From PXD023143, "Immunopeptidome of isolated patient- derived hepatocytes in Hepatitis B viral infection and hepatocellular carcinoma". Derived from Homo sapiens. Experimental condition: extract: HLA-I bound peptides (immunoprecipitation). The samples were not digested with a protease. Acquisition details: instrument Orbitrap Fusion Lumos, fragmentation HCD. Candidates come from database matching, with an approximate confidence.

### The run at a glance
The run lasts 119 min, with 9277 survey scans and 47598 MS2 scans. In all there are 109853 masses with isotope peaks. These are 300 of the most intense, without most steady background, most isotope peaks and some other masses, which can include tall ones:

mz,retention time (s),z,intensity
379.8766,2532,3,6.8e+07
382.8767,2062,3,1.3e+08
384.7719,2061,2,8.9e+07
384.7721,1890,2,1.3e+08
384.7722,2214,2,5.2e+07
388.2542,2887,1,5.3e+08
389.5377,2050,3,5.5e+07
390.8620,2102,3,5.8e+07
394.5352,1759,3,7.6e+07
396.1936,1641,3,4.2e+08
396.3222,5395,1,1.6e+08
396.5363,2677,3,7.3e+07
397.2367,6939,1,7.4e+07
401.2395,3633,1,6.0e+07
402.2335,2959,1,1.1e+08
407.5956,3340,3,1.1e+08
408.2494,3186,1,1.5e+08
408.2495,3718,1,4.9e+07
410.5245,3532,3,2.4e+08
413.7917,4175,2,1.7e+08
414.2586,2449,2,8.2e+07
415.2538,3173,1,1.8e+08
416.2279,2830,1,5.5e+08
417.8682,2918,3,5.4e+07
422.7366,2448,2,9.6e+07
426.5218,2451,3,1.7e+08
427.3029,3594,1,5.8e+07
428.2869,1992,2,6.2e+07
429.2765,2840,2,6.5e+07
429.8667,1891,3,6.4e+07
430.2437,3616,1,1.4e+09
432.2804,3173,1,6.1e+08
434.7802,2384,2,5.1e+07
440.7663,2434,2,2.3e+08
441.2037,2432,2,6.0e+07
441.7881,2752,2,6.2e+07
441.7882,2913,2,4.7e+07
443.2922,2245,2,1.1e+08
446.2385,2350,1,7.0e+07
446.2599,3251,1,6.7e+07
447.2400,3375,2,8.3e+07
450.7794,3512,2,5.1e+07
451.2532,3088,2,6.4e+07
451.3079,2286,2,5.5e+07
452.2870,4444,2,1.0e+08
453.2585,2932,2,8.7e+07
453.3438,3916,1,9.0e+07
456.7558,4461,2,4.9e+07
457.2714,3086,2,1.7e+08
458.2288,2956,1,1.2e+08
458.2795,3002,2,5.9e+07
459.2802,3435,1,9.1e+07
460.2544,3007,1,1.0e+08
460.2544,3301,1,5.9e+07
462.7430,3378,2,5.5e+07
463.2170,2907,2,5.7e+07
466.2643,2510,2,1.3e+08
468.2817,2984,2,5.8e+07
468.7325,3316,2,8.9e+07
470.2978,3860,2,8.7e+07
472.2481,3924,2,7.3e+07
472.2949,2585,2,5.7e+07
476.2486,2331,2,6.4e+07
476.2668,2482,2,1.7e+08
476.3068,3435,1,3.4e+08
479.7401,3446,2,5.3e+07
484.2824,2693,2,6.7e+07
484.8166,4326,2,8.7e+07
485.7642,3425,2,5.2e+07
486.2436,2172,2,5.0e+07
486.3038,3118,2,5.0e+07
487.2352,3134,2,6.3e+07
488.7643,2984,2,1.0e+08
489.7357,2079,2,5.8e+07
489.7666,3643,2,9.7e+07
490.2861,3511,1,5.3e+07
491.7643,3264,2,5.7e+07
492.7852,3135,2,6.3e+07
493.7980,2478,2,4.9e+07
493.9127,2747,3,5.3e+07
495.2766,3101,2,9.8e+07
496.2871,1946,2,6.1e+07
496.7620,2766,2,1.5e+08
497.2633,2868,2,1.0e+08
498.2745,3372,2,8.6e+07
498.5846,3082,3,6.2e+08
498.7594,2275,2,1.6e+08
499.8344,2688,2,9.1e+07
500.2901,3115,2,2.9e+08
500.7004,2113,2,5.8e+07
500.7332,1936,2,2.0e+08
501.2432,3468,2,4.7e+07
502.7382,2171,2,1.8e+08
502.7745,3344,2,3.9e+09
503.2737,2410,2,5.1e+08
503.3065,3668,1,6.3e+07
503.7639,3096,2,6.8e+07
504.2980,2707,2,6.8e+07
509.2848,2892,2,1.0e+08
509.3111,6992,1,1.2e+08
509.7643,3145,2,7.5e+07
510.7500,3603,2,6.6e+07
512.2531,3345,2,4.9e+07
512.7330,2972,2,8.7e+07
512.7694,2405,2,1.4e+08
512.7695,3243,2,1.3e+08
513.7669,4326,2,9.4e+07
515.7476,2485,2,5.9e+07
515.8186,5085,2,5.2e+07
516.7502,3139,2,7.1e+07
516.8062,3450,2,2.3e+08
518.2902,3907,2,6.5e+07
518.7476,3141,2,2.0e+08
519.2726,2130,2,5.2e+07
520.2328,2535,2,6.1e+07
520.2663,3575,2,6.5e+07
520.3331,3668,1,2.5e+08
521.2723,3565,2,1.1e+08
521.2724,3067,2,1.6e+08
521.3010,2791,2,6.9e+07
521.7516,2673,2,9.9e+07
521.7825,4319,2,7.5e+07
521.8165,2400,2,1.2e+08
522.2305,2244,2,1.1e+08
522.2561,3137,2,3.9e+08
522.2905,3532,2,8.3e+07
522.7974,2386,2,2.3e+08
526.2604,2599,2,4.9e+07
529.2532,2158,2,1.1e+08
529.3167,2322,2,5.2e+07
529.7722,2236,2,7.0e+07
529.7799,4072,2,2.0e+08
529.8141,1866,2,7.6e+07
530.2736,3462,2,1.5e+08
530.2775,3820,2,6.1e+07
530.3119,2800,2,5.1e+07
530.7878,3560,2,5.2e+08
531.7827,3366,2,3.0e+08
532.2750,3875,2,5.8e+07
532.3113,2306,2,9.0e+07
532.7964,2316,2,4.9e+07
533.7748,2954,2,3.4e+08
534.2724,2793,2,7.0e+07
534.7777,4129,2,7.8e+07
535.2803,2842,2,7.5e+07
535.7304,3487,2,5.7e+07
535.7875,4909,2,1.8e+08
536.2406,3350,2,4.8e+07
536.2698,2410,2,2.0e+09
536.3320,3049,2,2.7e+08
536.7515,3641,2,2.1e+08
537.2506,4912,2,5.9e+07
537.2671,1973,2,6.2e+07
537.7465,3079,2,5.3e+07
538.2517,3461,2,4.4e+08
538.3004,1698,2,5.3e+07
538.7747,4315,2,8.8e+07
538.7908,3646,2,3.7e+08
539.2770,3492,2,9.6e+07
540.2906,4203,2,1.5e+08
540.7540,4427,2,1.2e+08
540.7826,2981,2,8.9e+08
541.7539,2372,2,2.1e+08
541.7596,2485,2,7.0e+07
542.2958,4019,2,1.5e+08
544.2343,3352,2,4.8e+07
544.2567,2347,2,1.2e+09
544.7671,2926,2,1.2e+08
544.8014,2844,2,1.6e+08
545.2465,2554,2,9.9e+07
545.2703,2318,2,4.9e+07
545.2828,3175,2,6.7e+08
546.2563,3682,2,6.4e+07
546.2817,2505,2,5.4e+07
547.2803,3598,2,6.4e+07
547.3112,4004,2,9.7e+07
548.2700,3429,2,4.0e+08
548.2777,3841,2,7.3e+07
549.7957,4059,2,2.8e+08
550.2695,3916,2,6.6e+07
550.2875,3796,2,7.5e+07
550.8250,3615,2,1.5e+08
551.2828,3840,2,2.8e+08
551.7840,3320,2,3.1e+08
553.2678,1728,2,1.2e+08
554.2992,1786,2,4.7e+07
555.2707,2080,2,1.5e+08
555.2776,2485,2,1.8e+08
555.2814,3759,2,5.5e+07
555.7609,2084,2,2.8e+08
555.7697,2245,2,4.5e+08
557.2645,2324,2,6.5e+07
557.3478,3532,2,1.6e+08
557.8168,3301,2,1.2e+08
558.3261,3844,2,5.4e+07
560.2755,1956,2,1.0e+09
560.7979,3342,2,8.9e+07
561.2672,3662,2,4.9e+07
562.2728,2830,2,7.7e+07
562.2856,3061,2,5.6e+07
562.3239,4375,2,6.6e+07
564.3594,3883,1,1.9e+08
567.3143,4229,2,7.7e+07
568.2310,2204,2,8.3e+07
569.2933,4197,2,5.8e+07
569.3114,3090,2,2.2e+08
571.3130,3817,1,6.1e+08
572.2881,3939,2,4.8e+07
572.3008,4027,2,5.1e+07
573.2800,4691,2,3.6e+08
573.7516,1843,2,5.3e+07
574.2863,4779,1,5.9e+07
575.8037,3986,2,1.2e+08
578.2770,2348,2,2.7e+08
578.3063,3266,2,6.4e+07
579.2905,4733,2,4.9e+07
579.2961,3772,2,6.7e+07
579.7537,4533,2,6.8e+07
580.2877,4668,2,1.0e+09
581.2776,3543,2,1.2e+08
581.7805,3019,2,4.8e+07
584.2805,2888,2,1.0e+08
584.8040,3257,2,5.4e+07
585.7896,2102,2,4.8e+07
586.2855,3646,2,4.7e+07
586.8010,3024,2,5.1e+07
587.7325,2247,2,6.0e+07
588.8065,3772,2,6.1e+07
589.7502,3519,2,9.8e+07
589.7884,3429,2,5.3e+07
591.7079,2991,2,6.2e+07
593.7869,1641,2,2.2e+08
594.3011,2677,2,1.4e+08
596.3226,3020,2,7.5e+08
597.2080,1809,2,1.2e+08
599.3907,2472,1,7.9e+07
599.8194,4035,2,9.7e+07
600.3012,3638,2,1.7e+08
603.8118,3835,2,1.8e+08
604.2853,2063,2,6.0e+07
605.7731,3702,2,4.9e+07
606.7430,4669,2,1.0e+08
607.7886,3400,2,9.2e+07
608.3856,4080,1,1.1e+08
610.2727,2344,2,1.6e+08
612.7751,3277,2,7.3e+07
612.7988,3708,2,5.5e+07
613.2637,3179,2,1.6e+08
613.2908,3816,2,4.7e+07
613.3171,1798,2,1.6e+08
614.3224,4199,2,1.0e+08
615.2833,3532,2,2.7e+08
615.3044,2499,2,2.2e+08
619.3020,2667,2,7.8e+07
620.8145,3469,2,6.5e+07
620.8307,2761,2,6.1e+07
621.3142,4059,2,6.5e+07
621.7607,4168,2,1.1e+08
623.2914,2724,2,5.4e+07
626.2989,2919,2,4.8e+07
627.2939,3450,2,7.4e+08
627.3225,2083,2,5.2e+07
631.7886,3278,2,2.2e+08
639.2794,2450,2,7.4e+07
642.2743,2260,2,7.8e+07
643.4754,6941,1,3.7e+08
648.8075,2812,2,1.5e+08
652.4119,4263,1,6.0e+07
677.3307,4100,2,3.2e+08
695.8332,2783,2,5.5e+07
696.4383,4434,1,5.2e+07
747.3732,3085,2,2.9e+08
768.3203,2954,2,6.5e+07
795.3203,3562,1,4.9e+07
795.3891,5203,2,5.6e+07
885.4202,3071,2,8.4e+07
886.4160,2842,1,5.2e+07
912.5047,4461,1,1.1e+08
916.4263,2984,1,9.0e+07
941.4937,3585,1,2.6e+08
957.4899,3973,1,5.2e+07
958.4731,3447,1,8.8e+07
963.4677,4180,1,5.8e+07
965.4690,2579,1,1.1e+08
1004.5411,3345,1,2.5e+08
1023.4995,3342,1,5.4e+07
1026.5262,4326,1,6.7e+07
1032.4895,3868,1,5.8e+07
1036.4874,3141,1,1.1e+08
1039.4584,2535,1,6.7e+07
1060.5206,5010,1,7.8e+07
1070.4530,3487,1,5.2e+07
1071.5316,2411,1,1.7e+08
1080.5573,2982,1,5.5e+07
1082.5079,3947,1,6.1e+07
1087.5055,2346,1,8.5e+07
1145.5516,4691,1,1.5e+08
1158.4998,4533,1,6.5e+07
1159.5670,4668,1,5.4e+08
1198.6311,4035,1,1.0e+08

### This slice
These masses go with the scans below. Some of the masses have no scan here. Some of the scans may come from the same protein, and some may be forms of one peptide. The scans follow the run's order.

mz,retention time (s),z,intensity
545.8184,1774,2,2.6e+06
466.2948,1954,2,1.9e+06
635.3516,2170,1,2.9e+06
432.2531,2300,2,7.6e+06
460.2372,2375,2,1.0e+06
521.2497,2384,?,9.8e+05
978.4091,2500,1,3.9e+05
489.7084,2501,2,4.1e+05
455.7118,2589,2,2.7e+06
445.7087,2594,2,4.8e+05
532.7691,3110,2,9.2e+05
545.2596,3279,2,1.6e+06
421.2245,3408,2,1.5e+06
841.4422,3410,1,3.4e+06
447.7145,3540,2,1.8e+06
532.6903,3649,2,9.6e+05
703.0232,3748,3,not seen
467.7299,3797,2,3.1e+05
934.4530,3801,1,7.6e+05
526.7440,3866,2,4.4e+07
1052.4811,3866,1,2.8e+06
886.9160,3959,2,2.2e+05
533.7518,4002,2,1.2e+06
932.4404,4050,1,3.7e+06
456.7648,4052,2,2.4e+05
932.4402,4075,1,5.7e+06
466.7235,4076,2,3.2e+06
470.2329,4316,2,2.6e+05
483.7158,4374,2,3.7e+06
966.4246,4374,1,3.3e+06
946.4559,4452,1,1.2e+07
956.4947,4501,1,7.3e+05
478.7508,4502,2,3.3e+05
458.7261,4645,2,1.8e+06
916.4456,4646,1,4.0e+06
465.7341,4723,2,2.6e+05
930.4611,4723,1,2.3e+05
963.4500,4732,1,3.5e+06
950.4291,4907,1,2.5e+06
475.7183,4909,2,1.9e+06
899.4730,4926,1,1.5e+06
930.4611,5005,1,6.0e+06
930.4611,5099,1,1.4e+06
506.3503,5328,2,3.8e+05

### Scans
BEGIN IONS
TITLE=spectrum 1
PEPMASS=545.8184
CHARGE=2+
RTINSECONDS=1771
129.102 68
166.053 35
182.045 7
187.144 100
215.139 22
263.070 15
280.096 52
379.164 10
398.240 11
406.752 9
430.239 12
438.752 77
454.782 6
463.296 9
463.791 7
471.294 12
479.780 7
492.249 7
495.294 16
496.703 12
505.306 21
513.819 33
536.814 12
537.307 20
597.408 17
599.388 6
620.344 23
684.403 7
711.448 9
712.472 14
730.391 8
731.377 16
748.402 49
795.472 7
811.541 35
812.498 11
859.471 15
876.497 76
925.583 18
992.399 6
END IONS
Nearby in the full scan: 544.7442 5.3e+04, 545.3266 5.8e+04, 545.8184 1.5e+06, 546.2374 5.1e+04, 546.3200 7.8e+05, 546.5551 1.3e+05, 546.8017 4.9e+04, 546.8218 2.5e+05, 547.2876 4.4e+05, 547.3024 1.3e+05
Interpreted peaks: 166.053: y1, 187.144: a2, 215.139: b2, 263.070: y2-NH3, 280.096: y2, 379.164: y3, 406.752: y7-CH4SO(2+), 430.239: y7-NH3(2+), 438.752: y7(2+), 454.782: b8-NH3(2+), 463.296: b8(2+), 471.294: b4, 492.249: y4, 495.294: y8(2+), 513.819: precursor-CH4SO(2+), 536.814: precursor-H2O(2+), 537.307: precursor-NH3(2+), 599.388: b5, 620.344: y5, 684.403: y6-CH4SO, 712.472: b6, 731.377: y6-NH3, 748.402: y6, 811.541: b7, 812.498: y7-CH4SO, 859.471: y7-NH3, 876.497: y7, 925.583: b8
First choice: TLKQKLVNM(+15.99) - 0.99

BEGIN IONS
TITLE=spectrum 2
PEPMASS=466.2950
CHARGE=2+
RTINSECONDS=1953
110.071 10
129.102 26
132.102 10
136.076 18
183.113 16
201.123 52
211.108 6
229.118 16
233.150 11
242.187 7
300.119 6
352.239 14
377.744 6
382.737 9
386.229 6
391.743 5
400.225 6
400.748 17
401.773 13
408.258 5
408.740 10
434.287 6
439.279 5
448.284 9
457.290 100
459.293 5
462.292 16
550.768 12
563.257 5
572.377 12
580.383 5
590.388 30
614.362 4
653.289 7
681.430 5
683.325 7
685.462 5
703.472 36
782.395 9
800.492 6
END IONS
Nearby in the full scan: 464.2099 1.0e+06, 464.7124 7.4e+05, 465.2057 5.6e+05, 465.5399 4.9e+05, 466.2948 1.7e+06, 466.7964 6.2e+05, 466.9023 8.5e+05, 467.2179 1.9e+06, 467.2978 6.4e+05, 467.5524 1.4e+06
Interpreted peaks: 132.102: y1, 201.123: a2, 211.108: b2-H2O, 229.118: b2, 233.150: y2, 242.187: internal-LK, 352.239: y6(2+), 391.743: b7-H2O(2+), 400.748: b7(2+), 401.773: y7(2+), 457.290: precursor-H2O(2+), 459.293: internal-KKTT, 462.292: y4, 572.377: y5-H2O, 580.383: b5-H2O, 590.388: y5, 681.430: b6-H2O, 685.462: y6-H2O, 703.472: y6, 800.492: b7
First choice: EVLKKTTL - 0.99

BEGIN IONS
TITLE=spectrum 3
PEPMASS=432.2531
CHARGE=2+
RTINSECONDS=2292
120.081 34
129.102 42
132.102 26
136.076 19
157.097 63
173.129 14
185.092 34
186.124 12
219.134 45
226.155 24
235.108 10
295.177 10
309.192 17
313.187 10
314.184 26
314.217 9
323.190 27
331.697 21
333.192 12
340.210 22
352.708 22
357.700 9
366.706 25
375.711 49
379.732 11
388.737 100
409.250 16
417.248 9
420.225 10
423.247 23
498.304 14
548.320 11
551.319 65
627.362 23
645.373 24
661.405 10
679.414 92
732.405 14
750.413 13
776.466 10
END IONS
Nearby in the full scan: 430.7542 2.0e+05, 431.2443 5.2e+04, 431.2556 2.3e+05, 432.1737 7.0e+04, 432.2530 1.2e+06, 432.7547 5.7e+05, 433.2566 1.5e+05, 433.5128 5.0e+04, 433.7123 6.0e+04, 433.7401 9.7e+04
Interpreted peaks: 120.081: immonium F, 132.102: y1, 157.097: a2, 185.092: b2, 186.124: internal-KG, 219.134: y2, 226.155: internal-PK, 235.108: internal-FS, 295.177: b3-H2O, 313.187: b3, 314.184: b6-H2O(2+), 314.217: internal-KGK, 323.190: b6(2+), 331.697: y6-NH3(2+), 333.192: internal-GKF, 340.210: y6(2+), 357.700: b7-H2O(2+), 366.706: b7(2+), 379.732: y7-H2O(2+), 388.737: y7(2+), 420.225: internal-GKFS, 423.247: precursor-H2O(2+), 498.304: b5, 551.319: y5, 627.362: b6-H2O, 645.373: b6, 661.405: y6-H2O, 679.414: y6, 732.405: b7, 776.466: y7
First choice: SPKGKFSL - 0.99

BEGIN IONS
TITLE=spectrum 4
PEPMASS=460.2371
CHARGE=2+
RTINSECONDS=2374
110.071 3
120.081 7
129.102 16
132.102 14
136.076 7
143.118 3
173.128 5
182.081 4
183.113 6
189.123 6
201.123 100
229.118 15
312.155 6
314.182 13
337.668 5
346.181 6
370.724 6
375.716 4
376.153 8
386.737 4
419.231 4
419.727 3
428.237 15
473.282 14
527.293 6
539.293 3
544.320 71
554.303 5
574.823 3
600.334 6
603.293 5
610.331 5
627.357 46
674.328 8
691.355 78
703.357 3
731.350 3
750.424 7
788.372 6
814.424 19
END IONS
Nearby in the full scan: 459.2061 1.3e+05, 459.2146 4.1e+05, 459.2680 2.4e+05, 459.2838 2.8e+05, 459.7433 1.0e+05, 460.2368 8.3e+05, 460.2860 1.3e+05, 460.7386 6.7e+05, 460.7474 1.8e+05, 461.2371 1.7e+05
Interpreted peaks: 132.102: y1, 189.123: y2, 201.123: a2, 229.118: b2, 312.155: b3-CH4SO, 314.182: y6-CH4SO(2+), 337.668: y6-NH3(2+), 346.181: y6(2+), 376.153: b3, 428.237: precursor-CH4SO(2+), 473.282: y4, 527.293: y5-NH3, 539.293: b5-CH4SO, 544.320: y5, 603.293: b5, 627.357: y6-CH4SO, 674.328: y6-NH3, 691.355: y6, 703.357: a6, 731.350: b6, 788.372: b7
First choice: DLM(+15.99)ARQGL - 0.99

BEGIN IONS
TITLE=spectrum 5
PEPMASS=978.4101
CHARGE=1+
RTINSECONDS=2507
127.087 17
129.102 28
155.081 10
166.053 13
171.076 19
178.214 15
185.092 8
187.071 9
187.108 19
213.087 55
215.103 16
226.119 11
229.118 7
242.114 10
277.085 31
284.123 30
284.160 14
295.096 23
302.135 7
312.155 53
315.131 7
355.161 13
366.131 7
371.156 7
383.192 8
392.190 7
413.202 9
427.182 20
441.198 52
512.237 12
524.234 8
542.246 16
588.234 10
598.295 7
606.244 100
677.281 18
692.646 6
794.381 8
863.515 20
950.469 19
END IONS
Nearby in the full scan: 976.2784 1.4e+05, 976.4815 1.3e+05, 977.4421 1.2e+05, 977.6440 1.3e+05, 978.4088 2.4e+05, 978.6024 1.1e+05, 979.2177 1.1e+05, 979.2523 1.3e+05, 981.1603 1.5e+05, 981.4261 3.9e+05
Interpreted peaks: 166.053: y1, 187.108: a2, 215.103: b2, 277.085: y2-H2O, 284.123: internal-APD, 295.096: y2, 302.135: b3, 312.155: internal-PDV, 355.161: b4-H2O, 371.156: internal-SAPD, 383.192: internal-APDV, 441.198: internal-PDVE, 542.246: y5-CH4SO, 588.234: y5-H2O, 606.244: y5, 677.281: y6
First choice: DVSAPDVEM(+15.99) - 0.99

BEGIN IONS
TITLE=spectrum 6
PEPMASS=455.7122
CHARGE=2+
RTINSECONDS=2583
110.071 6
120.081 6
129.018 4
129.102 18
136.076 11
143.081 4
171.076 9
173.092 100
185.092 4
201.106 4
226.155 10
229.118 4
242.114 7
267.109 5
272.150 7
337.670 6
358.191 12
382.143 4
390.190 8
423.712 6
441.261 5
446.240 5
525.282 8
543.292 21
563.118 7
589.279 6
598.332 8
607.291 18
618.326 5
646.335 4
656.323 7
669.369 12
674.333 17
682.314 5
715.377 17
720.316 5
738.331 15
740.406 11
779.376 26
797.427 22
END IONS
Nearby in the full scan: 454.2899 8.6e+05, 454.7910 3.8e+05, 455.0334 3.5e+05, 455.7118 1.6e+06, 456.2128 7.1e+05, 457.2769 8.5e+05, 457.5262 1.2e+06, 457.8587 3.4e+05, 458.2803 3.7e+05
Interpreted peaks: 120.081: immonium F, 173.092: y2, 423.712: precursor-CH4SO(2+), 543.292: b5-CH4SO, 589.279: b5-H2O, 607.291: b5, 674.333: b6-CH4SO, 720.316: b6-H2O, 738.331: b6
First choice: M(+15.99)PKFSMPG - 0.50; MPKFSM(+15.99)PG - 0.35
The peaks do not settle the modification site.

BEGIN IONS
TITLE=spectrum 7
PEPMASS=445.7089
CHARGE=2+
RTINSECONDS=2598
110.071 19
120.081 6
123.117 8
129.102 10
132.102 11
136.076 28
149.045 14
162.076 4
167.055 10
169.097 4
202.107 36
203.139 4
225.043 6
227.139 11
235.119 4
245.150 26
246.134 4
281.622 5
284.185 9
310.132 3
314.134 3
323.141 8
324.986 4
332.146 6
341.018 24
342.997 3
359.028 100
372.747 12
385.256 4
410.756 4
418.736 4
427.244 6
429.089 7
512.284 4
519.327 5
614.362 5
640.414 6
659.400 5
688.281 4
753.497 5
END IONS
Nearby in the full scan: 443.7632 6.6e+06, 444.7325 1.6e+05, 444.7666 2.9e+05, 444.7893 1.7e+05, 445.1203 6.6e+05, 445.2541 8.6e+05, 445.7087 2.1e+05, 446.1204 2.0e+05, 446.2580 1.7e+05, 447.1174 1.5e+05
Interpreted peaks: 132.102: y1, 203.139: y2, 314.134: b3, 688.281: b7
First choice: SPESSAEAL - 0.90

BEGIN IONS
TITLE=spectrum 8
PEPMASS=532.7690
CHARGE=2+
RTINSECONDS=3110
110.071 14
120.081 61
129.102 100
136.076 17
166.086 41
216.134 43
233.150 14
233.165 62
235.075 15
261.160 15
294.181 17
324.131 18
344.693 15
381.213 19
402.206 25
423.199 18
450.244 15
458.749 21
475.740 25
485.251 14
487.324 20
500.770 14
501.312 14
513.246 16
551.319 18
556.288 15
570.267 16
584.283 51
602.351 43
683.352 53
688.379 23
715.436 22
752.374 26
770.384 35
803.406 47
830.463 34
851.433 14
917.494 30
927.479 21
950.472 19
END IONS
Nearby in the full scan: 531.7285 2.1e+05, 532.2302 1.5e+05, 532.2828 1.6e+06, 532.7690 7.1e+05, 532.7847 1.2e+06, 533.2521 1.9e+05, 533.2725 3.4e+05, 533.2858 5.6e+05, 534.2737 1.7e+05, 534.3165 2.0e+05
Interpreted peaks: 129.102: y1-H2O, 235.075: b2, 450.244: y8-H2O(2+), 487.324: y4, 500.770: precursor-CH4SO(2+), 602.351: y5, 715.436: y6, 830.463: y7, 917.494: y8
First choice: M(+15.99)SDIDLNLK - 0.99
Likely co-fragmented peptide: LFDHAVSKF, charge 2, m/z 532.28; its peaks: 166.086: y1, 261.160: b2, 294.181: y2, 381.213: y3, 513.246: b4, 551.319: y5, 584.283: b5, 683.352: b6, 688.379: y6, 770.384: b7, 803.406: y7, 950.472: y8

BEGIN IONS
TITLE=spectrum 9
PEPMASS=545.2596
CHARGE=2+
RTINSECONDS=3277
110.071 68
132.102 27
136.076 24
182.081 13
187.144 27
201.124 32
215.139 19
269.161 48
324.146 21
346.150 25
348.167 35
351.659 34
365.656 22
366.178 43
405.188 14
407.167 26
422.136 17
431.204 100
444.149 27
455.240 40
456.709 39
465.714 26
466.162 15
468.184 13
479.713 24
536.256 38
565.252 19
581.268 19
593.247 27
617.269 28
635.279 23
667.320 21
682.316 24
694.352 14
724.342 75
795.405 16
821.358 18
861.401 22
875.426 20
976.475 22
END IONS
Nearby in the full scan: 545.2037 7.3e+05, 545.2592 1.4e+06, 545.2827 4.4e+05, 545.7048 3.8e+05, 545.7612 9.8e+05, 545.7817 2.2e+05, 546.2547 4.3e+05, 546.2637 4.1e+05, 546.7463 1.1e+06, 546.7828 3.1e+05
Interpreted peaks: 110.071: immonium H, 132.102: y1, 201.124: a2, 269.161: y2, 324.146: internal-WH, 348.167: b3-H2O, 366.178: b3, 405.188: b4-H2O, 407.167: internal-HGPD, 431.204: y7(2+), 455.240: y3, 479.713: b8(2+), 536.256: precursor-H2O(2+), 617.269: b6-H2O, 635.279: b6, 667.320: y5, 724.342: y6, 821.358: b7, 861.401: y7
First choice: EVHGPDWHL - 0.99

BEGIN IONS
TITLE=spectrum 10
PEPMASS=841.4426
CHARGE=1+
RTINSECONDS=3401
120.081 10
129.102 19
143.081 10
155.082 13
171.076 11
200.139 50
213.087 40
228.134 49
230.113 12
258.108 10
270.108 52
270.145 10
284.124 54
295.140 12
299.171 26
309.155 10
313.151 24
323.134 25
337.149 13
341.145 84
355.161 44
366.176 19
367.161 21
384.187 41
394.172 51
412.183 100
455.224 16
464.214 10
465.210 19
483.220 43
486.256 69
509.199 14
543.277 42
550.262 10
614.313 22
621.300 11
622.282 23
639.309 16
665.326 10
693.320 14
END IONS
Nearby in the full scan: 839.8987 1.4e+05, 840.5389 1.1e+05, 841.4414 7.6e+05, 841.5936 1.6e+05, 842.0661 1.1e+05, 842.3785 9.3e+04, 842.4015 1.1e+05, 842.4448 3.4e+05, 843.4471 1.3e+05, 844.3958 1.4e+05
Interpreted peaks: 200.139: a2, 228.134: b2, 258.108: internal-DAA, 270.108: internal-GPD, 284.124: internal-PDA, 299.171: b3, 341.145: internal-AGPD, 355.161: internal-PDAA, 486.256: y5, 543.277: y6, 550.262: b6-H2O, 614.313: y7, 621.300: b7-H2O, 622.282: b7-NH3, 639.309: b7, 693.320: b8-NH3
First choice: NIAGPDAAL - 0.99

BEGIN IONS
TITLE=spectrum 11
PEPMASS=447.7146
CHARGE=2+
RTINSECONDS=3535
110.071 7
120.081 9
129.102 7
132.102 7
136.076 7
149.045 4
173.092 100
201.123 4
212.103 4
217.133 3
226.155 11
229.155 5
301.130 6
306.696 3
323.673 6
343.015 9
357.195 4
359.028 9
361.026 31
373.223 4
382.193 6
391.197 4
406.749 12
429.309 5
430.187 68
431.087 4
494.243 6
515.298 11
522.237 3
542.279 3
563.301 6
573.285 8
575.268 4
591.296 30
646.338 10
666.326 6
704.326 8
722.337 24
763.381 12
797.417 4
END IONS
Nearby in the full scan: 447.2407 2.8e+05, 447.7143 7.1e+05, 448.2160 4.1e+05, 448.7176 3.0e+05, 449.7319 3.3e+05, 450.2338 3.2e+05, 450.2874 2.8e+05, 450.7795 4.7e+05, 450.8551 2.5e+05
Interpreted peaks: 120.081: immonium F, 173.092: y2, 226.155: internal-PK, 357.195: b3, 373.223: internal-PKF, 382.193: y7(2+), 494.243: internal-KFSM, 563.301: a5, 573.285: b5-H2O, 591.296: b5, 666.326: y6, 704.326: b6-H2O, 722.337: b6, 763.381: y7
First choice: MPKFSMPG - 0.99

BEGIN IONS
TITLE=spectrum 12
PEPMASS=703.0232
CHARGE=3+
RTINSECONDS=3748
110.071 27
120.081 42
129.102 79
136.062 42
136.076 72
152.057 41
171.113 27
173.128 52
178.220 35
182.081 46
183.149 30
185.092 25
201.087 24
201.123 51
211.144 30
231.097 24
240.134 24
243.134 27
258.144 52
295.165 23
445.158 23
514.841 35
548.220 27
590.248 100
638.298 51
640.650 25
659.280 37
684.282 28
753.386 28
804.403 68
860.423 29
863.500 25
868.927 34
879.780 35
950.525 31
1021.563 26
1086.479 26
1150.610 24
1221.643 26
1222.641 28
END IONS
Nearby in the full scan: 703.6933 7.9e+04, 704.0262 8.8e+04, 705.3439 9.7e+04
Interpreted peaks: 120.081: immonium F, 171.113: b2, 201.123: y2-H2O, 240.134: b3-H2O, 258.144: b3, 804.403: y16(2+), 863.500: y8, 868.927: y17(2+), 950.525: y9, 1021.563: y10, 1086.479: b11, 1150.610: y11, 1221.643: y12, 1222.641: y12 M+1
First choice: LGSLEGEAEAEASSPKGKFSL - 0.90

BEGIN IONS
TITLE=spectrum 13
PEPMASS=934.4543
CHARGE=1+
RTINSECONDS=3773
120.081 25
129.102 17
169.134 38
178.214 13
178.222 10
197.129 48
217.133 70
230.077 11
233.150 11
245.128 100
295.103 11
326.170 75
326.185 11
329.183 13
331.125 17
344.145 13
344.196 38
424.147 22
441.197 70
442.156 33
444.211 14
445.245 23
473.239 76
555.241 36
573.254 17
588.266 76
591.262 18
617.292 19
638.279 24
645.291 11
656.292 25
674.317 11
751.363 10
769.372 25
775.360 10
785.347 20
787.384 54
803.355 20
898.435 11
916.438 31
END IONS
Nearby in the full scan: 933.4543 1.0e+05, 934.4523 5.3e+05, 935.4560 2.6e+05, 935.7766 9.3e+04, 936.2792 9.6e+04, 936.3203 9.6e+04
Interpreted peaks: 120.081: immonium F, 169.134: internal-PV-CO, 197.129: internal-PV, 217.133: a2, 230.077: internal-DGG, 233.150: y2, 245.128: b2, 326.170: internal-PVE, 329.183: y4-H2O, 331.125: internal-DGGT, 344.145: internal-VED, 344.196: b3, 441.197: internal-PVED, 444.211: y5-H2O, 445.245: a4, 473.239: b4, 555.241: internal-PVEDGG, 573.254: y6-H2O, 588.266: b5, 591.262: y6, 617.292: a6, 645.291: b6, 769.372: y8-H2O, 775.360: a8, 785.347: b8-H2O, 787.384: y8, 803.355: b8, 916.438: precursor-H2O
First choice: FPVEDGGTL - 0.99

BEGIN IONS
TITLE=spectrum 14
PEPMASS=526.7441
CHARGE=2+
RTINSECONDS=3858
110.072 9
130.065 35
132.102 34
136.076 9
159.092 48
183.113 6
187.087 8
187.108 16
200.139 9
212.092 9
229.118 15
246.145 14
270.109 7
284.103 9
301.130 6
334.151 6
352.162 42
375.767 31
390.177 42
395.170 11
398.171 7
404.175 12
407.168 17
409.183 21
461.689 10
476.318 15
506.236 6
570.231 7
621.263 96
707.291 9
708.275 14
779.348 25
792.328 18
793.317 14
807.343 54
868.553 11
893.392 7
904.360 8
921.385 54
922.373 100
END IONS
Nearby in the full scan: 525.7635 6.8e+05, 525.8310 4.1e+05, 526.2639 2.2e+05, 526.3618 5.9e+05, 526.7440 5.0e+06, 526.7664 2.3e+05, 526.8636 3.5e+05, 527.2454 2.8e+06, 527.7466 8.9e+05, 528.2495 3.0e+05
Interpreted peaks: 110.072: immonium H, 132.102: y1, 159.092: immonium W, 187.108: a2, 229.118: y2-NH3, 246.145: y2, 270.109: internal-GPD, 301.130: internal-WN, 334.151: b3-H2O, 352.162: b3, 395.170: b7-H2O(2+), 404.175: b7(2+), 407.168: internal-HGPD, 409.183: b4, 506.236: b5, 621.263: b6, 779.348: a7, 807.343: b7, 893.392: a8, 904.360: b8-NH3, 921.385: b8
First choice: DVHGPDWNL - 0.99

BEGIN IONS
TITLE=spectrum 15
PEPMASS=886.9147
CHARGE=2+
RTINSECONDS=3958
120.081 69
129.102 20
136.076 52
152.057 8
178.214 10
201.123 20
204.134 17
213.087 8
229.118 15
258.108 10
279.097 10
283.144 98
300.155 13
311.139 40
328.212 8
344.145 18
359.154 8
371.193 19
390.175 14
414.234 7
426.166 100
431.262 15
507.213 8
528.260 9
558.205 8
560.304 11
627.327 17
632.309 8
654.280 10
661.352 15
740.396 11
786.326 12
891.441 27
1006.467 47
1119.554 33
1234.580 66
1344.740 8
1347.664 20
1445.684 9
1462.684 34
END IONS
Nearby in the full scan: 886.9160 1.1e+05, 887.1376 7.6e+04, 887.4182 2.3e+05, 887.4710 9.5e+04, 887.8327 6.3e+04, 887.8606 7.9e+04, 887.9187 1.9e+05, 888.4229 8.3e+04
Interpreted peaks: 120.081: immonium F, 136.076: immonium Y, 201.123: internal-DI-CO, 204.134: y2, 229.118: internal-DI, 258.108: internal-EQ, 279.097: internal-YD, 283.144: a2, 311.139: b2, 344.145: internal-DID, 359.154: internal-TEQ, 414.234: y4-NH3, 426.166: b3, 431.262: y4, 507.213: internal-YDID, 560.304: y5, 654.280: b5, 661.352: y6, 891.441: y8, 1006.467: y9, 1119.554: y10, 1234.580: y11, 1347.664: y12, 1462.684: y13
First choice: FYDIDLDTETEQVKG - 0.99

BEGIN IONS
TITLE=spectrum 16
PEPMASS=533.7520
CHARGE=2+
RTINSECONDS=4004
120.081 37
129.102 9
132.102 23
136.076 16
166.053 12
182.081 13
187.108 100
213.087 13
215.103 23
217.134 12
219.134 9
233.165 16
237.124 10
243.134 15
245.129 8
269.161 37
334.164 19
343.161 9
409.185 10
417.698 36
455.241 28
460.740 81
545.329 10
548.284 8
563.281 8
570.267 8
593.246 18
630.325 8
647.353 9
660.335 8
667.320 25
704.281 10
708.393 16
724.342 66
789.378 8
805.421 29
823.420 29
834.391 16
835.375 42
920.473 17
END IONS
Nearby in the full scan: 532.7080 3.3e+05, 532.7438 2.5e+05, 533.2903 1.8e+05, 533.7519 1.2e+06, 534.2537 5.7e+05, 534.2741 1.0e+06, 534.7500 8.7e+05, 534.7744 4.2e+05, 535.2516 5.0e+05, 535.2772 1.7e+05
Interpreted peaks: 132.102: y1, 187.108: a2, 213.087: internal-PD, 215.103: b2, 269.161: y2, 334.164: y5(2+), 343.161: b3, 417.698: y7-H2O(2+), 455.241: y3, 570.267: y4, 667.320: y5, 724.342: y6, 834.391: y7-H2O, 835.375: y7-NH3
First choice: DVQGPDWHL - 0.99

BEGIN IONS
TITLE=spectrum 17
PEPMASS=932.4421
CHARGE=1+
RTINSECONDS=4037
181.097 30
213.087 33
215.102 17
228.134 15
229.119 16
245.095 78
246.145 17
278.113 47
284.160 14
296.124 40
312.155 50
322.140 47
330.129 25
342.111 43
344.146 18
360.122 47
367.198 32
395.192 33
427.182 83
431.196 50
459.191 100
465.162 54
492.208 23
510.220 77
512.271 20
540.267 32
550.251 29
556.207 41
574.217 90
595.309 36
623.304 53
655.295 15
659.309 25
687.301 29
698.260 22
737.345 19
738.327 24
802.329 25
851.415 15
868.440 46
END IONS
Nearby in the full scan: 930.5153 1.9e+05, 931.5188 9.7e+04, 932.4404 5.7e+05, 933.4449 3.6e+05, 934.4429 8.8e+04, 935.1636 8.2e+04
Interpreted peaks: 181.097: b2-CH4SO, 228.134: y2-H2O, 245.095: b2, 246.145: y2, 296.124: b3-CH4SO, 312.155: internal-PDV, 330.129: internal-DVD, 360.122: b3, 395.192: b4-CH4SO, 427.182: internal-PDVD, 431.196: a4, 459.191: b4, 510.220: b5-CH4SO, 540.267: internal-PDVDL, 556.207: b5-H2O, 574.217: b5, 623.304: b6-CH4SO, 659.309: a6, 687.301: b6, 737.345: b7-CH4SO, 868.440: precursor-CH4SO
First choice: M(+15.99)PDVDLNL - 0.98

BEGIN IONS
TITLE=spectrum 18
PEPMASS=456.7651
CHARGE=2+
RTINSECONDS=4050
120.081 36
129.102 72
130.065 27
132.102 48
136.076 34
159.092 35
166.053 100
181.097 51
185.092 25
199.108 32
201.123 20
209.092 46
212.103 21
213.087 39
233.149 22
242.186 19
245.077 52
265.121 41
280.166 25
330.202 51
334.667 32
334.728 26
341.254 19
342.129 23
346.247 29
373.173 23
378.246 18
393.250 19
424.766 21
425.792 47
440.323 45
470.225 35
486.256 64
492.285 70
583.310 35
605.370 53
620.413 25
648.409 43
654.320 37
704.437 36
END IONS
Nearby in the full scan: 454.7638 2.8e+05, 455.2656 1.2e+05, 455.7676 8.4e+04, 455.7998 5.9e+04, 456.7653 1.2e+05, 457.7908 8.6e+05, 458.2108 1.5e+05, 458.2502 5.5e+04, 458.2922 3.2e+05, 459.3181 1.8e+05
Interpreted peaks: 166.053: y1, 181.097: a2, 201.123: y2-CH4SO, 209.092: b2, 265.121: y2, 280.166: a3, 341.254: internal-VLK, 424.766: precursor-CH4SO(2+), 440.323: internal-VLKV, 492.285: y4, 605.370: y5, 620.413: a6, 648.409: b6, 704.437: y6
First choice: (-17.03)-QPVLKVVM(+15.99) - 0.99

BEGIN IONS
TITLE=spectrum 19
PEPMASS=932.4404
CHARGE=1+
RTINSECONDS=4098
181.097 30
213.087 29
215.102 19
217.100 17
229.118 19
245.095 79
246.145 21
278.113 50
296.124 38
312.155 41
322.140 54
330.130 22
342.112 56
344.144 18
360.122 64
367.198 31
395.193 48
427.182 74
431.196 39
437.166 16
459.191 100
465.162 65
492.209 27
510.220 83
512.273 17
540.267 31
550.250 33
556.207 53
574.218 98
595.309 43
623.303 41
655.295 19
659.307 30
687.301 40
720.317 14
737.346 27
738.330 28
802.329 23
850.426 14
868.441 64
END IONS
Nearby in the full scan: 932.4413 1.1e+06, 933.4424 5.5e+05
Same precursor as scan 17. Shared peaks include scan 17's b2, b3, b4, b5, b6 and y2.
Interpreted peaks: 181.097: b2-CH4SO, 217.100: a2, 245.095: b2, 246.145: y2, 296.124: b3-CH4SO, 312.155: internal-PDV, 330.130: internal-DVD, 360.122: b3, 395.193: b4-CH4SO, 427.182: internal-PDVD, 431.196: a4, 459.191: b4, 510.220: b5-CH4SO, 540.267: internal-PDVDL, 556.207: b5-H2O, 574.218: b5, 623.303: b6-CH4SO, 659.307: a6, 687.301: b6, 737.346: b7-CH4SO, 868.441: precursor-CH4SO
First choice: M(+15.99)PDVDLNL - 0.95

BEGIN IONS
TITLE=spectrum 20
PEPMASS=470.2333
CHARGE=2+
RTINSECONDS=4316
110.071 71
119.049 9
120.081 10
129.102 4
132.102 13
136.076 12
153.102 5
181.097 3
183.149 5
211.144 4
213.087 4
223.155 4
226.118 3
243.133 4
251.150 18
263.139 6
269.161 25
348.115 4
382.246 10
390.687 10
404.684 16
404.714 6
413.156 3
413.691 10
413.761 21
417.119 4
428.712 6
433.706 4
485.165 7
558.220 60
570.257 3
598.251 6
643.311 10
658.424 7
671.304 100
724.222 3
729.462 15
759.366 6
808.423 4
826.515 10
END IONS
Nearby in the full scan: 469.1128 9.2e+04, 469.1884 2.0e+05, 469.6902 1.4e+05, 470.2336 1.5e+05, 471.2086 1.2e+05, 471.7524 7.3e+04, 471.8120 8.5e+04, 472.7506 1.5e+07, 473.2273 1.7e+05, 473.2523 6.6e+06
Interpreted peaks: 110.071: immonium H, 132.102: y1, 213.087: internal-PD, 251.150: y2-H2O, 269.161: y2, 382.246: y3, 404.684: b7(2+), 404.714: y7(2+), 558.220: b5, 643.311: a6, 671.304: b6, 808.423: y7
First choice: MPDVDLHL - 0.98

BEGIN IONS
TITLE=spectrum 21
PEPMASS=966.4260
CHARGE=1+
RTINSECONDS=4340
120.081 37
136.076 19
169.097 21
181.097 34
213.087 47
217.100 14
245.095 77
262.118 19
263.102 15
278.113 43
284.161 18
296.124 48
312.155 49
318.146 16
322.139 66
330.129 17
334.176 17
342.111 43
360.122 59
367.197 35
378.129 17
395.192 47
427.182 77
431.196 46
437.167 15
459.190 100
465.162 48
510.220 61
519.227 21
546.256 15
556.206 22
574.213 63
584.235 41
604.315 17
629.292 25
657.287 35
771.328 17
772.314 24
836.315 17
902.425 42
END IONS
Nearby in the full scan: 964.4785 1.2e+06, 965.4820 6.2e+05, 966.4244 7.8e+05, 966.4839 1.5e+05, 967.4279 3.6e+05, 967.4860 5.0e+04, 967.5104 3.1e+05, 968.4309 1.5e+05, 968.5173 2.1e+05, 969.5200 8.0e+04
Interpreted peaks: 120.081: immonium F, 181.097: b2-CH4SO, 217.100: a2, 245.095: b2, 296.124: b3-CH4SO, 312.155: internal-PDV, 330.129: internal-DVD, 360.122: b3, 395.192: b4-CH4SO, 427.182: internal-PDVD, 431.196: a4, 459.190: b4, 510.220: b5-CH4SO, 556.206: b5-H2O, 574.213: b5, 657.287: b6-CH4SO, 771.328: b7-CH4SO, 902.425: precursor-CH4SO
First choice: M(+15.99)PDVDFNL - 0.98

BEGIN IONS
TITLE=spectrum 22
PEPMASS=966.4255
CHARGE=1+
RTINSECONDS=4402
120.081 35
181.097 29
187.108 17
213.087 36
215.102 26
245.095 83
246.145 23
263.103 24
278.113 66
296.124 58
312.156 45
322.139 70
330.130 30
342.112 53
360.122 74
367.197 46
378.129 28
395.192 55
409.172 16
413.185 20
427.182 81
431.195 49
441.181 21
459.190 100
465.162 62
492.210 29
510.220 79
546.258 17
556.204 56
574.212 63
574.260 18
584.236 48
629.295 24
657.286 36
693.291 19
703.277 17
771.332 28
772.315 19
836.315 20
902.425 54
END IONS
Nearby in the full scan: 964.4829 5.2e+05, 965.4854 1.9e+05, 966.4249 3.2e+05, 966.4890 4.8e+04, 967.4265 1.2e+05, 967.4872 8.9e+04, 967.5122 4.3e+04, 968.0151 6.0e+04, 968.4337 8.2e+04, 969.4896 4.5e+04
Same precursor as scan 21. Shared peaks include that scan's b2, b3, b4 and b5.
Interpreted peaks: 120.081: immonium F, 181.097: b2-CH4SO, 245.095: b2, 246.145: y2, 296.124: b3-CH4SO, 312.156: internal-PDV, 330.130: internal-DVD, 360.122: b3, 395.192: b4-CH4SO, 427.182: internal-PDVD, 431.195: a4, 441.181: b4-H2O, 459.190: b4, 510.220: b5-CH4SO, 556.204: b5-H2O, 574.212: b5, 657.286: b6-CH4SO, 703.277: b6-H2O, 771.332: b7-CH4SO, 902.425: precursor-CH4SO
First choice: M(+15.99)PDVDFNL - 0.99

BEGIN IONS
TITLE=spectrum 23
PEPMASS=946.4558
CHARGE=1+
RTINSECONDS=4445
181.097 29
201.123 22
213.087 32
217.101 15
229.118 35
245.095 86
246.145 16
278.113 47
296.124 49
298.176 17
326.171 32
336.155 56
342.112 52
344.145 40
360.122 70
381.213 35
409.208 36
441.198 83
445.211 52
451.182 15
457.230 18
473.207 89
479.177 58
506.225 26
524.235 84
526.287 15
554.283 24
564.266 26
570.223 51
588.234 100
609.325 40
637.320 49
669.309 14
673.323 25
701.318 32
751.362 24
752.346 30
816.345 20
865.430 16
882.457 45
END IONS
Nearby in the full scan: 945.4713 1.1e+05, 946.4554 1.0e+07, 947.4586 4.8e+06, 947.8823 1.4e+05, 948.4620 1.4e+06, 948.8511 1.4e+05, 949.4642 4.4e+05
Interpreted peaks: 181.097: b2-CH4SO, 217.101: a2, 245.095: b2, 246.145: y2, 296.124: b3-CH4SO, 326.171: internal-PDI, 344.145: internal-DID, 360.122: b3, 409.208: b4-CH4SO, 441.198: internal-PDID, 445.211: a4, 457.230: y4-NH3, 473.207: b4, 524.235: b5-CH4SO, 554.283: internal-PDIDL, 570.223: b5-H2O, 588.234: b5, 637.320: b6-CH4SO, 673.323: a6, 701.318: b6, 751.362: b7-CH4SO, 882.457: precursor-CH4SO
First choice: M(+15.99)PDIDLNL - 0.50; M(+15.99)PDLDLNL - 0.50
I/L variants: identical fragment masses.

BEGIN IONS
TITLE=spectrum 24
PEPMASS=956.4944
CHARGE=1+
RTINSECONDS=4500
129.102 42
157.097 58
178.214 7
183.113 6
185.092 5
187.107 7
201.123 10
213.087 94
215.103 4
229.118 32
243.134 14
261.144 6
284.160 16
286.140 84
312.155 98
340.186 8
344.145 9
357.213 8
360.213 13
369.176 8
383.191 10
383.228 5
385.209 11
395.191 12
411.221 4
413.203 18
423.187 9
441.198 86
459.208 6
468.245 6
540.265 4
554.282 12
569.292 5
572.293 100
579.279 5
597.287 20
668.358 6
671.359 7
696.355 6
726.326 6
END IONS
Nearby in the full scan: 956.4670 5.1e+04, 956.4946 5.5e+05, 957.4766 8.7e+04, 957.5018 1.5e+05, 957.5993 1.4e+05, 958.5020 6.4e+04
Interpreted peaks: 129.102: a2, 157.097: b2, 185.092: internal-PD-CO, 187.107: internal-DV-CO, 201.123: internal-VE-CO, 213.087: internal-PD, 215.103: internal-DV, 229.118: internal-VE, 243.134: y2-H2O, 261.144: y2, 286.140: b3, 312.155: internal-VPD, 344.145: internal-DVE, 357.213: a4, 360.213: y3, 385.209: b4, 411.221: internal-VPDV, 441.198: internal-EVPD, 554.282: y5-H2O, 569.292: a6, 572.293: y5, 579.279: b6-H2O, 597.287: b6, 668.358: a7, 671.359: y6, 696.355: b7
First choice: GVEVPDVEL - 0.99

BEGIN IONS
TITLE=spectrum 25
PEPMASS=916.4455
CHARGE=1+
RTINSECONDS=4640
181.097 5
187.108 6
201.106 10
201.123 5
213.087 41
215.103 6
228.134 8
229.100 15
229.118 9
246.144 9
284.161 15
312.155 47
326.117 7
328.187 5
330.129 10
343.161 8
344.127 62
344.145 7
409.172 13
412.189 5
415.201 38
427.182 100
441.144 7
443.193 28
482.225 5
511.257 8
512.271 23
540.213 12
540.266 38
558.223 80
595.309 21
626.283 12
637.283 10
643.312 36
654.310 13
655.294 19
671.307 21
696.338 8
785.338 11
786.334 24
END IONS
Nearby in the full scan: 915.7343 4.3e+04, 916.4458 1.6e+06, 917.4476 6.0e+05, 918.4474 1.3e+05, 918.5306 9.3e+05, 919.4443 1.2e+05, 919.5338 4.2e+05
Against scan 19, this peptide measures about 15.99 Da lighter. Recurring here: that scan's y2. Shifted by that mass: scan 19's b2 to 229.100, b3 to 344.127, b4 to 443.193, b5 to 558.223, b6 to 671.307.
Interpreted peaks: 201.106: a2, 228.134: y2-H2O, 229.100: b2, 246.144: y2, 312.155: internal-PDV, 328.187: internal-VDL, 330.129: internal-DVD, 343.161: internal-DLN, 344.127: b3, 415.201: a4, 427.182: internal-PDVD, 443.193: b4, 540.213: b5-H2O, 540.266: internal-PDVDL, 558.223: b5, 643.312: a6, 654.310: internal-PDVDLN, 671.307: b6
First choice: MPDVDLNL - 0.98

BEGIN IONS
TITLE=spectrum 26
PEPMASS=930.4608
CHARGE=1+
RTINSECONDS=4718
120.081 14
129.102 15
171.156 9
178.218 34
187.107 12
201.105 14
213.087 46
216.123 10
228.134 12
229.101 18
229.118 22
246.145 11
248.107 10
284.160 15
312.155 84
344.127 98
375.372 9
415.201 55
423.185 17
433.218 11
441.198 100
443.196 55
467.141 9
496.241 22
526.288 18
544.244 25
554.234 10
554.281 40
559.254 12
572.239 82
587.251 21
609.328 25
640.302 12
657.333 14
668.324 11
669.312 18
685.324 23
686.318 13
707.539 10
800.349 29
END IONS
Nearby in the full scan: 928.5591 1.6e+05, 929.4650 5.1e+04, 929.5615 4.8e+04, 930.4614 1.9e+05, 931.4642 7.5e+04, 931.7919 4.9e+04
Interpreted peaks: 201.105: a2, 228.134: y2-H2O, 229.101: b2, 246.145: y2, 312.155: internal-PDV, 344.127: b3, 415.201: a4, 441.198: internal-PDVE, 443.196: b4, 544.244: a5, 554.234: b5-H2O, 554.281: internal-PDVEL, 572.239: b5, 668.324: internal-PDVELN, 685.324: b6
First choice: MPDVELNL - 0.95

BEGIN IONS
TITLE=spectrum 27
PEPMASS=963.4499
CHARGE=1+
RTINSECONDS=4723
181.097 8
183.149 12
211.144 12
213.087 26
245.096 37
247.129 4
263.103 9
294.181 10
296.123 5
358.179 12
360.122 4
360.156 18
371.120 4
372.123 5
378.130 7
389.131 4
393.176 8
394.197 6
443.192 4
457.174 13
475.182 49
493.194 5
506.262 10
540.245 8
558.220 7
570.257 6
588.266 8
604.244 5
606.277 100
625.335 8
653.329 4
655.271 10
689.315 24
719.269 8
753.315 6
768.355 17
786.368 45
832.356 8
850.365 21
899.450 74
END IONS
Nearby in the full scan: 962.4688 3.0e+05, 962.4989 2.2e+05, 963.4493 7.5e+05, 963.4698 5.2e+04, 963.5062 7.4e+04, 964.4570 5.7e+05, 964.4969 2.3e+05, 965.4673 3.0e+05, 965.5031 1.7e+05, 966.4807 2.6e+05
Interpreted peaks: 183.149: a2, 211.144: b2, 247.129: y2, 294.181: b3-CH4SO, 358.179: b3, 360.122: internal-M(+15.99)PD, 360.156: internal-PDF, 378.130: internal-DFD, 394.197: y3, 457.174: internal-PM(+15.99)PD, 475.182: internal-PDFD, 506.262: b5-CH4SO, 570.257: b5, 588.266: y5-H2O, 604.244: internal-PM(+15.99)PDF, 606.277: y5, 653.329: b6-CH4SO, 689.315: y6-CH4SO, 719.269: internal-PM(+15.99)PDFD, 753.315: y6, 768.355: b7-CH4SO, 786.368: y7-CH4SO, 832.356: b7, 850.365: y7, 899.450: precursor-CH4SO
First choice: IPM(+15.99)PDFDL - 0.99

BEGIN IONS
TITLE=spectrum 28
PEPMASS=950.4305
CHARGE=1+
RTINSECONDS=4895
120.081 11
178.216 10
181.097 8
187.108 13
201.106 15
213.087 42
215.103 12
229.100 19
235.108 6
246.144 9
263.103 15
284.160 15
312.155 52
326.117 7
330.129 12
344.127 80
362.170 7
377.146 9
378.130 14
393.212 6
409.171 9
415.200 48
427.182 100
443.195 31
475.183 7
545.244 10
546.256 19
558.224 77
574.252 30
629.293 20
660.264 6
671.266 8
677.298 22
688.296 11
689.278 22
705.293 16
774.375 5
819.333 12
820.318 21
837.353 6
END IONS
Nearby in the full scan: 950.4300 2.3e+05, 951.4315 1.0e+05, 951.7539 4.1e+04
Relative to scan 22, the neutral mass is about 16.00 Da lighter. Recurring here: scan 22's y2. Shifted by that mass: scan 22's b2 to 229.100, b3 to 344.127, b4 to 443.195, b5 to 558.224.
Interpreted peaks: 120.081: immonium F, 201.106: a2, 229.100: b2, 246.144: y2, 312.155: internal-PDV, 330.129: internal-DVD, 344.127: b3, 362.170: internal-VDF, 377.146: internal-DFN, 393.212: y3, 415.200: a4, 427.182: internal-PDVD, 443.195: b4, 558.224: b5, 574.252: internal-PDVDF, 677.298: a6, 688.296: internal-PDVDFN, 705.293: b6, 819.333: b7
First choice: MPDVDFNL - 0.99

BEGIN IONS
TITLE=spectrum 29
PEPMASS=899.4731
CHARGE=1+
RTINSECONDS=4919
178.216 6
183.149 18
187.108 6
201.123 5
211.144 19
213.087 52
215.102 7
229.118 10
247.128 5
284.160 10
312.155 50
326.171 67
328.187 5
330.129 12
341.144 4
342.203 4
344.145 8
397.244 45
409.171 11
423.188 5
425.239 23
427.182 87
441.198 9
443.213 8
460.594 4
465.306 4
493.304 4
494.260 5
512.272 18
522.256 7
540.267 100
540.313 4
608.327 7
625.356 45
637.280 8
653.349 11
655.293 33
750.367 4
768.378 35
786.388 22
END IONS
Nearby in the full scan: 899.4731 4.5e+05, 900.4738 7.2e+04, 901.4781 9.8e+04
Interpreted peaks: 183.149: a2, 211.144: b2, 229.118: y2-H2O, 247.128: y2, 312.155: internal-PDV, 326.171: b3, 328.187: internal-VDL, 330.129: internal-DVD, 342.203: y3-H2O, 344.145: internal-DLD, 397.244: a4, 425.239: b4, 427.182: internal-PDVD, 443.213: internal-DVDL, 512.272: a5, 522.256: b5-H2O, 540.267: b5, 625.356: a6, 653.349: b6, 655.293: internal-PDVDLD, 750.367: b7-H2O, 768.378: b7, 786.388: y7
First choice: LPDVDLDL - 0.50; IPDVDLDL - 0.50
I/L variants: identical fragment masses.

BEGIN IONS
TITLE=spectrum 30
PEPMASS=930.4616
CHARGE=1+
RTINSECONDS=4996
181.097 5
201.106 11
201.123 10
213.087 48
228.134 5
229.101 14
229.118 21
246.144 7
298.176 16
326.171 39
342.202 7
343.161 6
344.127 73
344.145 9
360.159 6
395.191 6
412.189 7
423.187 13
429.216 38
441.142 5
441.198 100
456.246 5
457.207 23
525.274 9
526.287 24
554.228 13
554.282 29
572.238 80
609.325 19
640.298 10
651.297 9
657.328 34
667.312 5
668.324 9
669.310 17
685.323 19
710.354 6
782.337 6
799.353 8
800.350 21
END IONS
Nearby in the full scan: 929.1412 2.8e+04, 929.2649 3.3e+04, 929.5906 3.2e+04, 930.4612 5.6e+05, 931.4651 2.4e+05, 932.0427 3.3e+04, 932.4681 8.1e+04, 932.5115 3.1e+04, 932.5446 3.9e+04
Interpreted peaks: 201.106: a2, 228.134: y2-H2O, 229.101: b2, 246.144: y2, 326.171: internal-PDI, 342.202: internal-IDL, 343.161: internal-DLN, 344.127: b3, 344.145: internal-DID, 429.216: a4, 441.198: internal-PDID, 456.246: y4-H2O, 457.207: b4, 554.228: b5-H2O, 554.282: internal-PDIDL, 572.238: b5, 657.328: a6, 667.312: b6-H2O, 668.324: internal-PDIDLN, 685.323: b6, 782.337: b7-NH3, 799.353: b7
First choice: MPDIDLNL - 0.50; MPDLDLNL - 0.50
I/L variants: identical fragment masses.

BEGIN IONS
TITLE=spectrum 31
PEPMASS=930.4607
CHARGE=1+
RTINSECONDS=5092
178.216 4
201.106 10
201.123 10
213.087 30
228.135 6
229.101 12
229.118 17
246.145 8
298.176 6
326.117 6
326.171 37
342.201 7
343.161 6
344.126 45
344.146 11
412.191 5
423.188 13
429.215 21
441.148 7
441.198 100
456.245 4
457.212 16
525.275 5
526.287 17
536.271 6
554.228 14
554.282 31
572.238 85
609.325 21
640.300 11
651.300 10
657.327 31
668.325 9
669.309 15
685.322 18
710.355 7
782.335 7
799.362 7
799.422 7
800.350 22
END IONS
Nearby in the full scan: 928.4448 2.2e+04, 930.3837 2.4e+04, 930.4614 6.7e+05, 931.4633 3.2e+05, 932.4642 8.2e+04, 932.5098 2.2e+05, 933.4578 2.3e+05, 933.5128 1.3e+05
Interpreted peaks: 201.106: a2, 228.135: y2-H2O, 229.101: b2, 246.145: y2, 326.171: internal-PDI, 342.201: internal-IDL, 343.161: internal-DLN, 344.126: b3, 344.146: internal-DID, 429.215: a4, 441.198: internal-PDID, 456.245: y4-H2O, 457.212: b4, 554.228: b5-H2O, 554.282: internal-PDIDL, 572.238: b5, 657.327: a6, 668.325: internal-PDIDLN, 685.322: b6, 782.335: b7-NH3, 799.362: b7, 799.422: y7
First choice: MPDIDLNL - 0.50; MPDLDLNL - 0.50
I/L variants: identical fragment masses.

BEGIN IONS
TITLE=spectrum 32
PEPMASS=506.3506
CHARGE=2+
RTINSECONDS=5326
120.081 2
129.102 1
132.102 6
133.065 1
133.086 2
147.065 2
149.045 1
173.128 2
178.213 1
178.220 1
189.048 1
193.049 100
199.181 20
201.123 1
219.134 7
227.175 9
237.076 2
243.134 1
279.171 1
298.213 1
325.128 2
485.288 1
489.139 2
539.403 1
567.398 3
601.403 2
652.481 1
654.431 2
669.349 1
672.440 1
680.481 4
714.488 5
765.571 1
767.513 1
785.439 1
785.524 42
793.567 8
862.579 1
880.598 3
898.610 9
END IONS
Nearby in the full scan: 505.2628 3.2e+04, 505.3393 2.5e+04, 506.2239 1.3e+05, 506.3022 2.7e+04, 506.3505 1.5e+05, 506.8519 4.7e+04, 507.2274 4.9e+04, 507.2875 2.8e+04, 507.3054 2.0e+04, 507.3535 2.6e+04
Interpreted peaks: 132.102: y1, 173.128: internal-SI-CO, 199.181: a2, 201.123: internal-SI, 227.175: b2, 298.213: b3, 539.403: a5, 567.398: b5, 601.403: y5, 654.431: b6, 714.488: y6, 767.513: b7, 785.524: y7, 880.598: b8, 898.610: y8
First choice: ILAIRSILL - 0.90

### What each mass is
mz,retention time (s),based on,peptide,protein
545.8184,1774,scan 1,TLKQKLVNM(+15.99),SLFN11 (or a close relative)
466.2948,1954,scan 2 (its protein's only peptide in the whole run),EVLKKTTL,MLIP (rests on one peptide)
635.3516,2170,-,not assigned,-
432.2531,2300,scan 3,SPKGKFSL,AHNAK
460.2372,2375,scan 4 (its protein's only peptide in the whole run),DLM(+15.99)ARQGL,VAT1 (rests on one peptide)
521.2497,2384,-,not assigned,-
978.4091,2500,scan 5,DVSAPDVEM(+15.99),AHNAK
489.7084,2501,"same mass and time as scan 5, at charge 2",DVSAPDVEM(+15.99),AHNAK
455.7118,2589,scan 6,M(+15.99)PKFSMPG (site uncertain),AHNAK
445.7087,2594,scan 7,SPESSAEAL,SLFN11 (or a close relative)
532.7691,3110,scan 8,M(+15.99)SDIDLNLK,AHNAK
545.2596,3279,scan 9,EVHGPDWHL,AHNAK
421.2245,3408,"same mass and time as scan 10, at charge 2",NIAGPDAAL,AHNAK
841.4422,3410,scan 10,NIAGPDAAL,AHNAK
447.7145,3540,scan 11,MPKFSMPG,AHNAK
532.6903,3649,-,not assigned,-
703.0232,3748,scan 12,LGSLEGEAEAEASSPKGKFSL,AHNAK
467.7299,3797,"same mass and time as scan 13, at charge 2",FPVEDGGTL,ARHGEF26
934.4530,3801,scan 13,FPVEDGGTL,ARHGEF26
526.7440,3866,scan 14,DVHGPDWNL,AHNAK
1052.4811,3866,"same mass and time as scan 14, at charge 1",DVHGPDWNL,AHNAK
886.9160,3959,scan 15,FYDIDLDTETEQVKG,MTHFD1L
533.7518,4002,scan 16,DVQGPDWHL,AHNAK
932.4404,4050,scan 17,M(+15.99)PDVDLNL,AHNAK
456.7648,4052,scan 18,(-17.03)-QPVLKVVM(+15.99),ARHGEF26
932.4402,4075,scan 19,M(+15.99)PDVDLNL,AHNAK
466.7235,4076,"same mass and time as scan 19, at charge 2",M(+15.99)PDVDLNL,AHNAK
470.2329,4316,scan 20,MPDVDLHL,AHNAK
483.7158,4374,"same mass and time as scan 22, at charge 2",M(+15.99)PDVDFNL,AHNAK
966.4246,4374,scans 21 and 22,M(+15.99)PDVDFNL,AHNAK
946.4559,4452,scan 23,M(+15.99)PDIDLNL (I or L uncertain),AHNAK
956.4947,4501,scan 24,GVEVPDVEL,AHNAK
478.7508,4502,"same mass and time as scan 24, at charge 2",GVEVPDVEL,AHNAK
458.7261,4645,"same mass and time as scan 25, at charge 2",MPDVDLNL,AHNAK
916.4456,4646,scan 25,MPDVDLNL,AHNAK
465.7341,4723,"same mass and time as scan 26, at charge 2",MPDVELNL,AHNAK
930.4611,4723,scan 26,MPDVELNL,AHNAK
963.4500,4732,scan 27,IPM(+15.99)PDFDL,AHNAK
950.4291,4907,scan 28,MPDVDFNL,AHNAK
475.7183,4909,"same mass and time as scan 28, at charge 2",MPDVDFNL,AHNAK
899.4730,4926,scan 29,LPDVDLDL (I or L uncertain),AHNAK
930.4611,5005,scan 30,MPDIDLNL (I or L uncertain),AHNAK
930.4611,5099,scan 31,MPDIDLNL (I or L uncertain),AHNAK
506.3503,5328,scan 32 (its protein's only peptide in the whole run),ILAIRSILL,OR51A7 (rests on one peptide)

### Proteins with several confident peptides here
- Scans 1 and 7: 2 peptides of Schlafen family member 11 (SLFN11, Q7Z7L1). These scans cover residues 493-501 and 518-526 of its 901 residues. Each could also come from a close relative.
- Scans 3, 5, 6, 8, 9, 10, 11, 12, 14, 16, 17, 19, 20, 21, 22, 23, 24, 25, 26, 27, 28, 29, 30 and 31: 17 peptides of Neuroblast differentiation-associated protein AHNAK (AHNAK, Q09666). These scans cover residues 820-827, 882-889, 981-989, 1069-1076, 1325-1332, 1500-1508, 1890-1898, 2314-2321, 2709-2716, 2963-2970, 3140-3148, 3417-3424, 3464-3472, 4521-4529, 5063-5071 and 5750-5770 of its 5890 residues.
- Scans 13 and 18: 2 peptides of Rho guanine nucleotide exchange factor 26 (ARHGEF26, Q96DR7). These scans cover residues 51-59 and 341-348 of its 871 residues.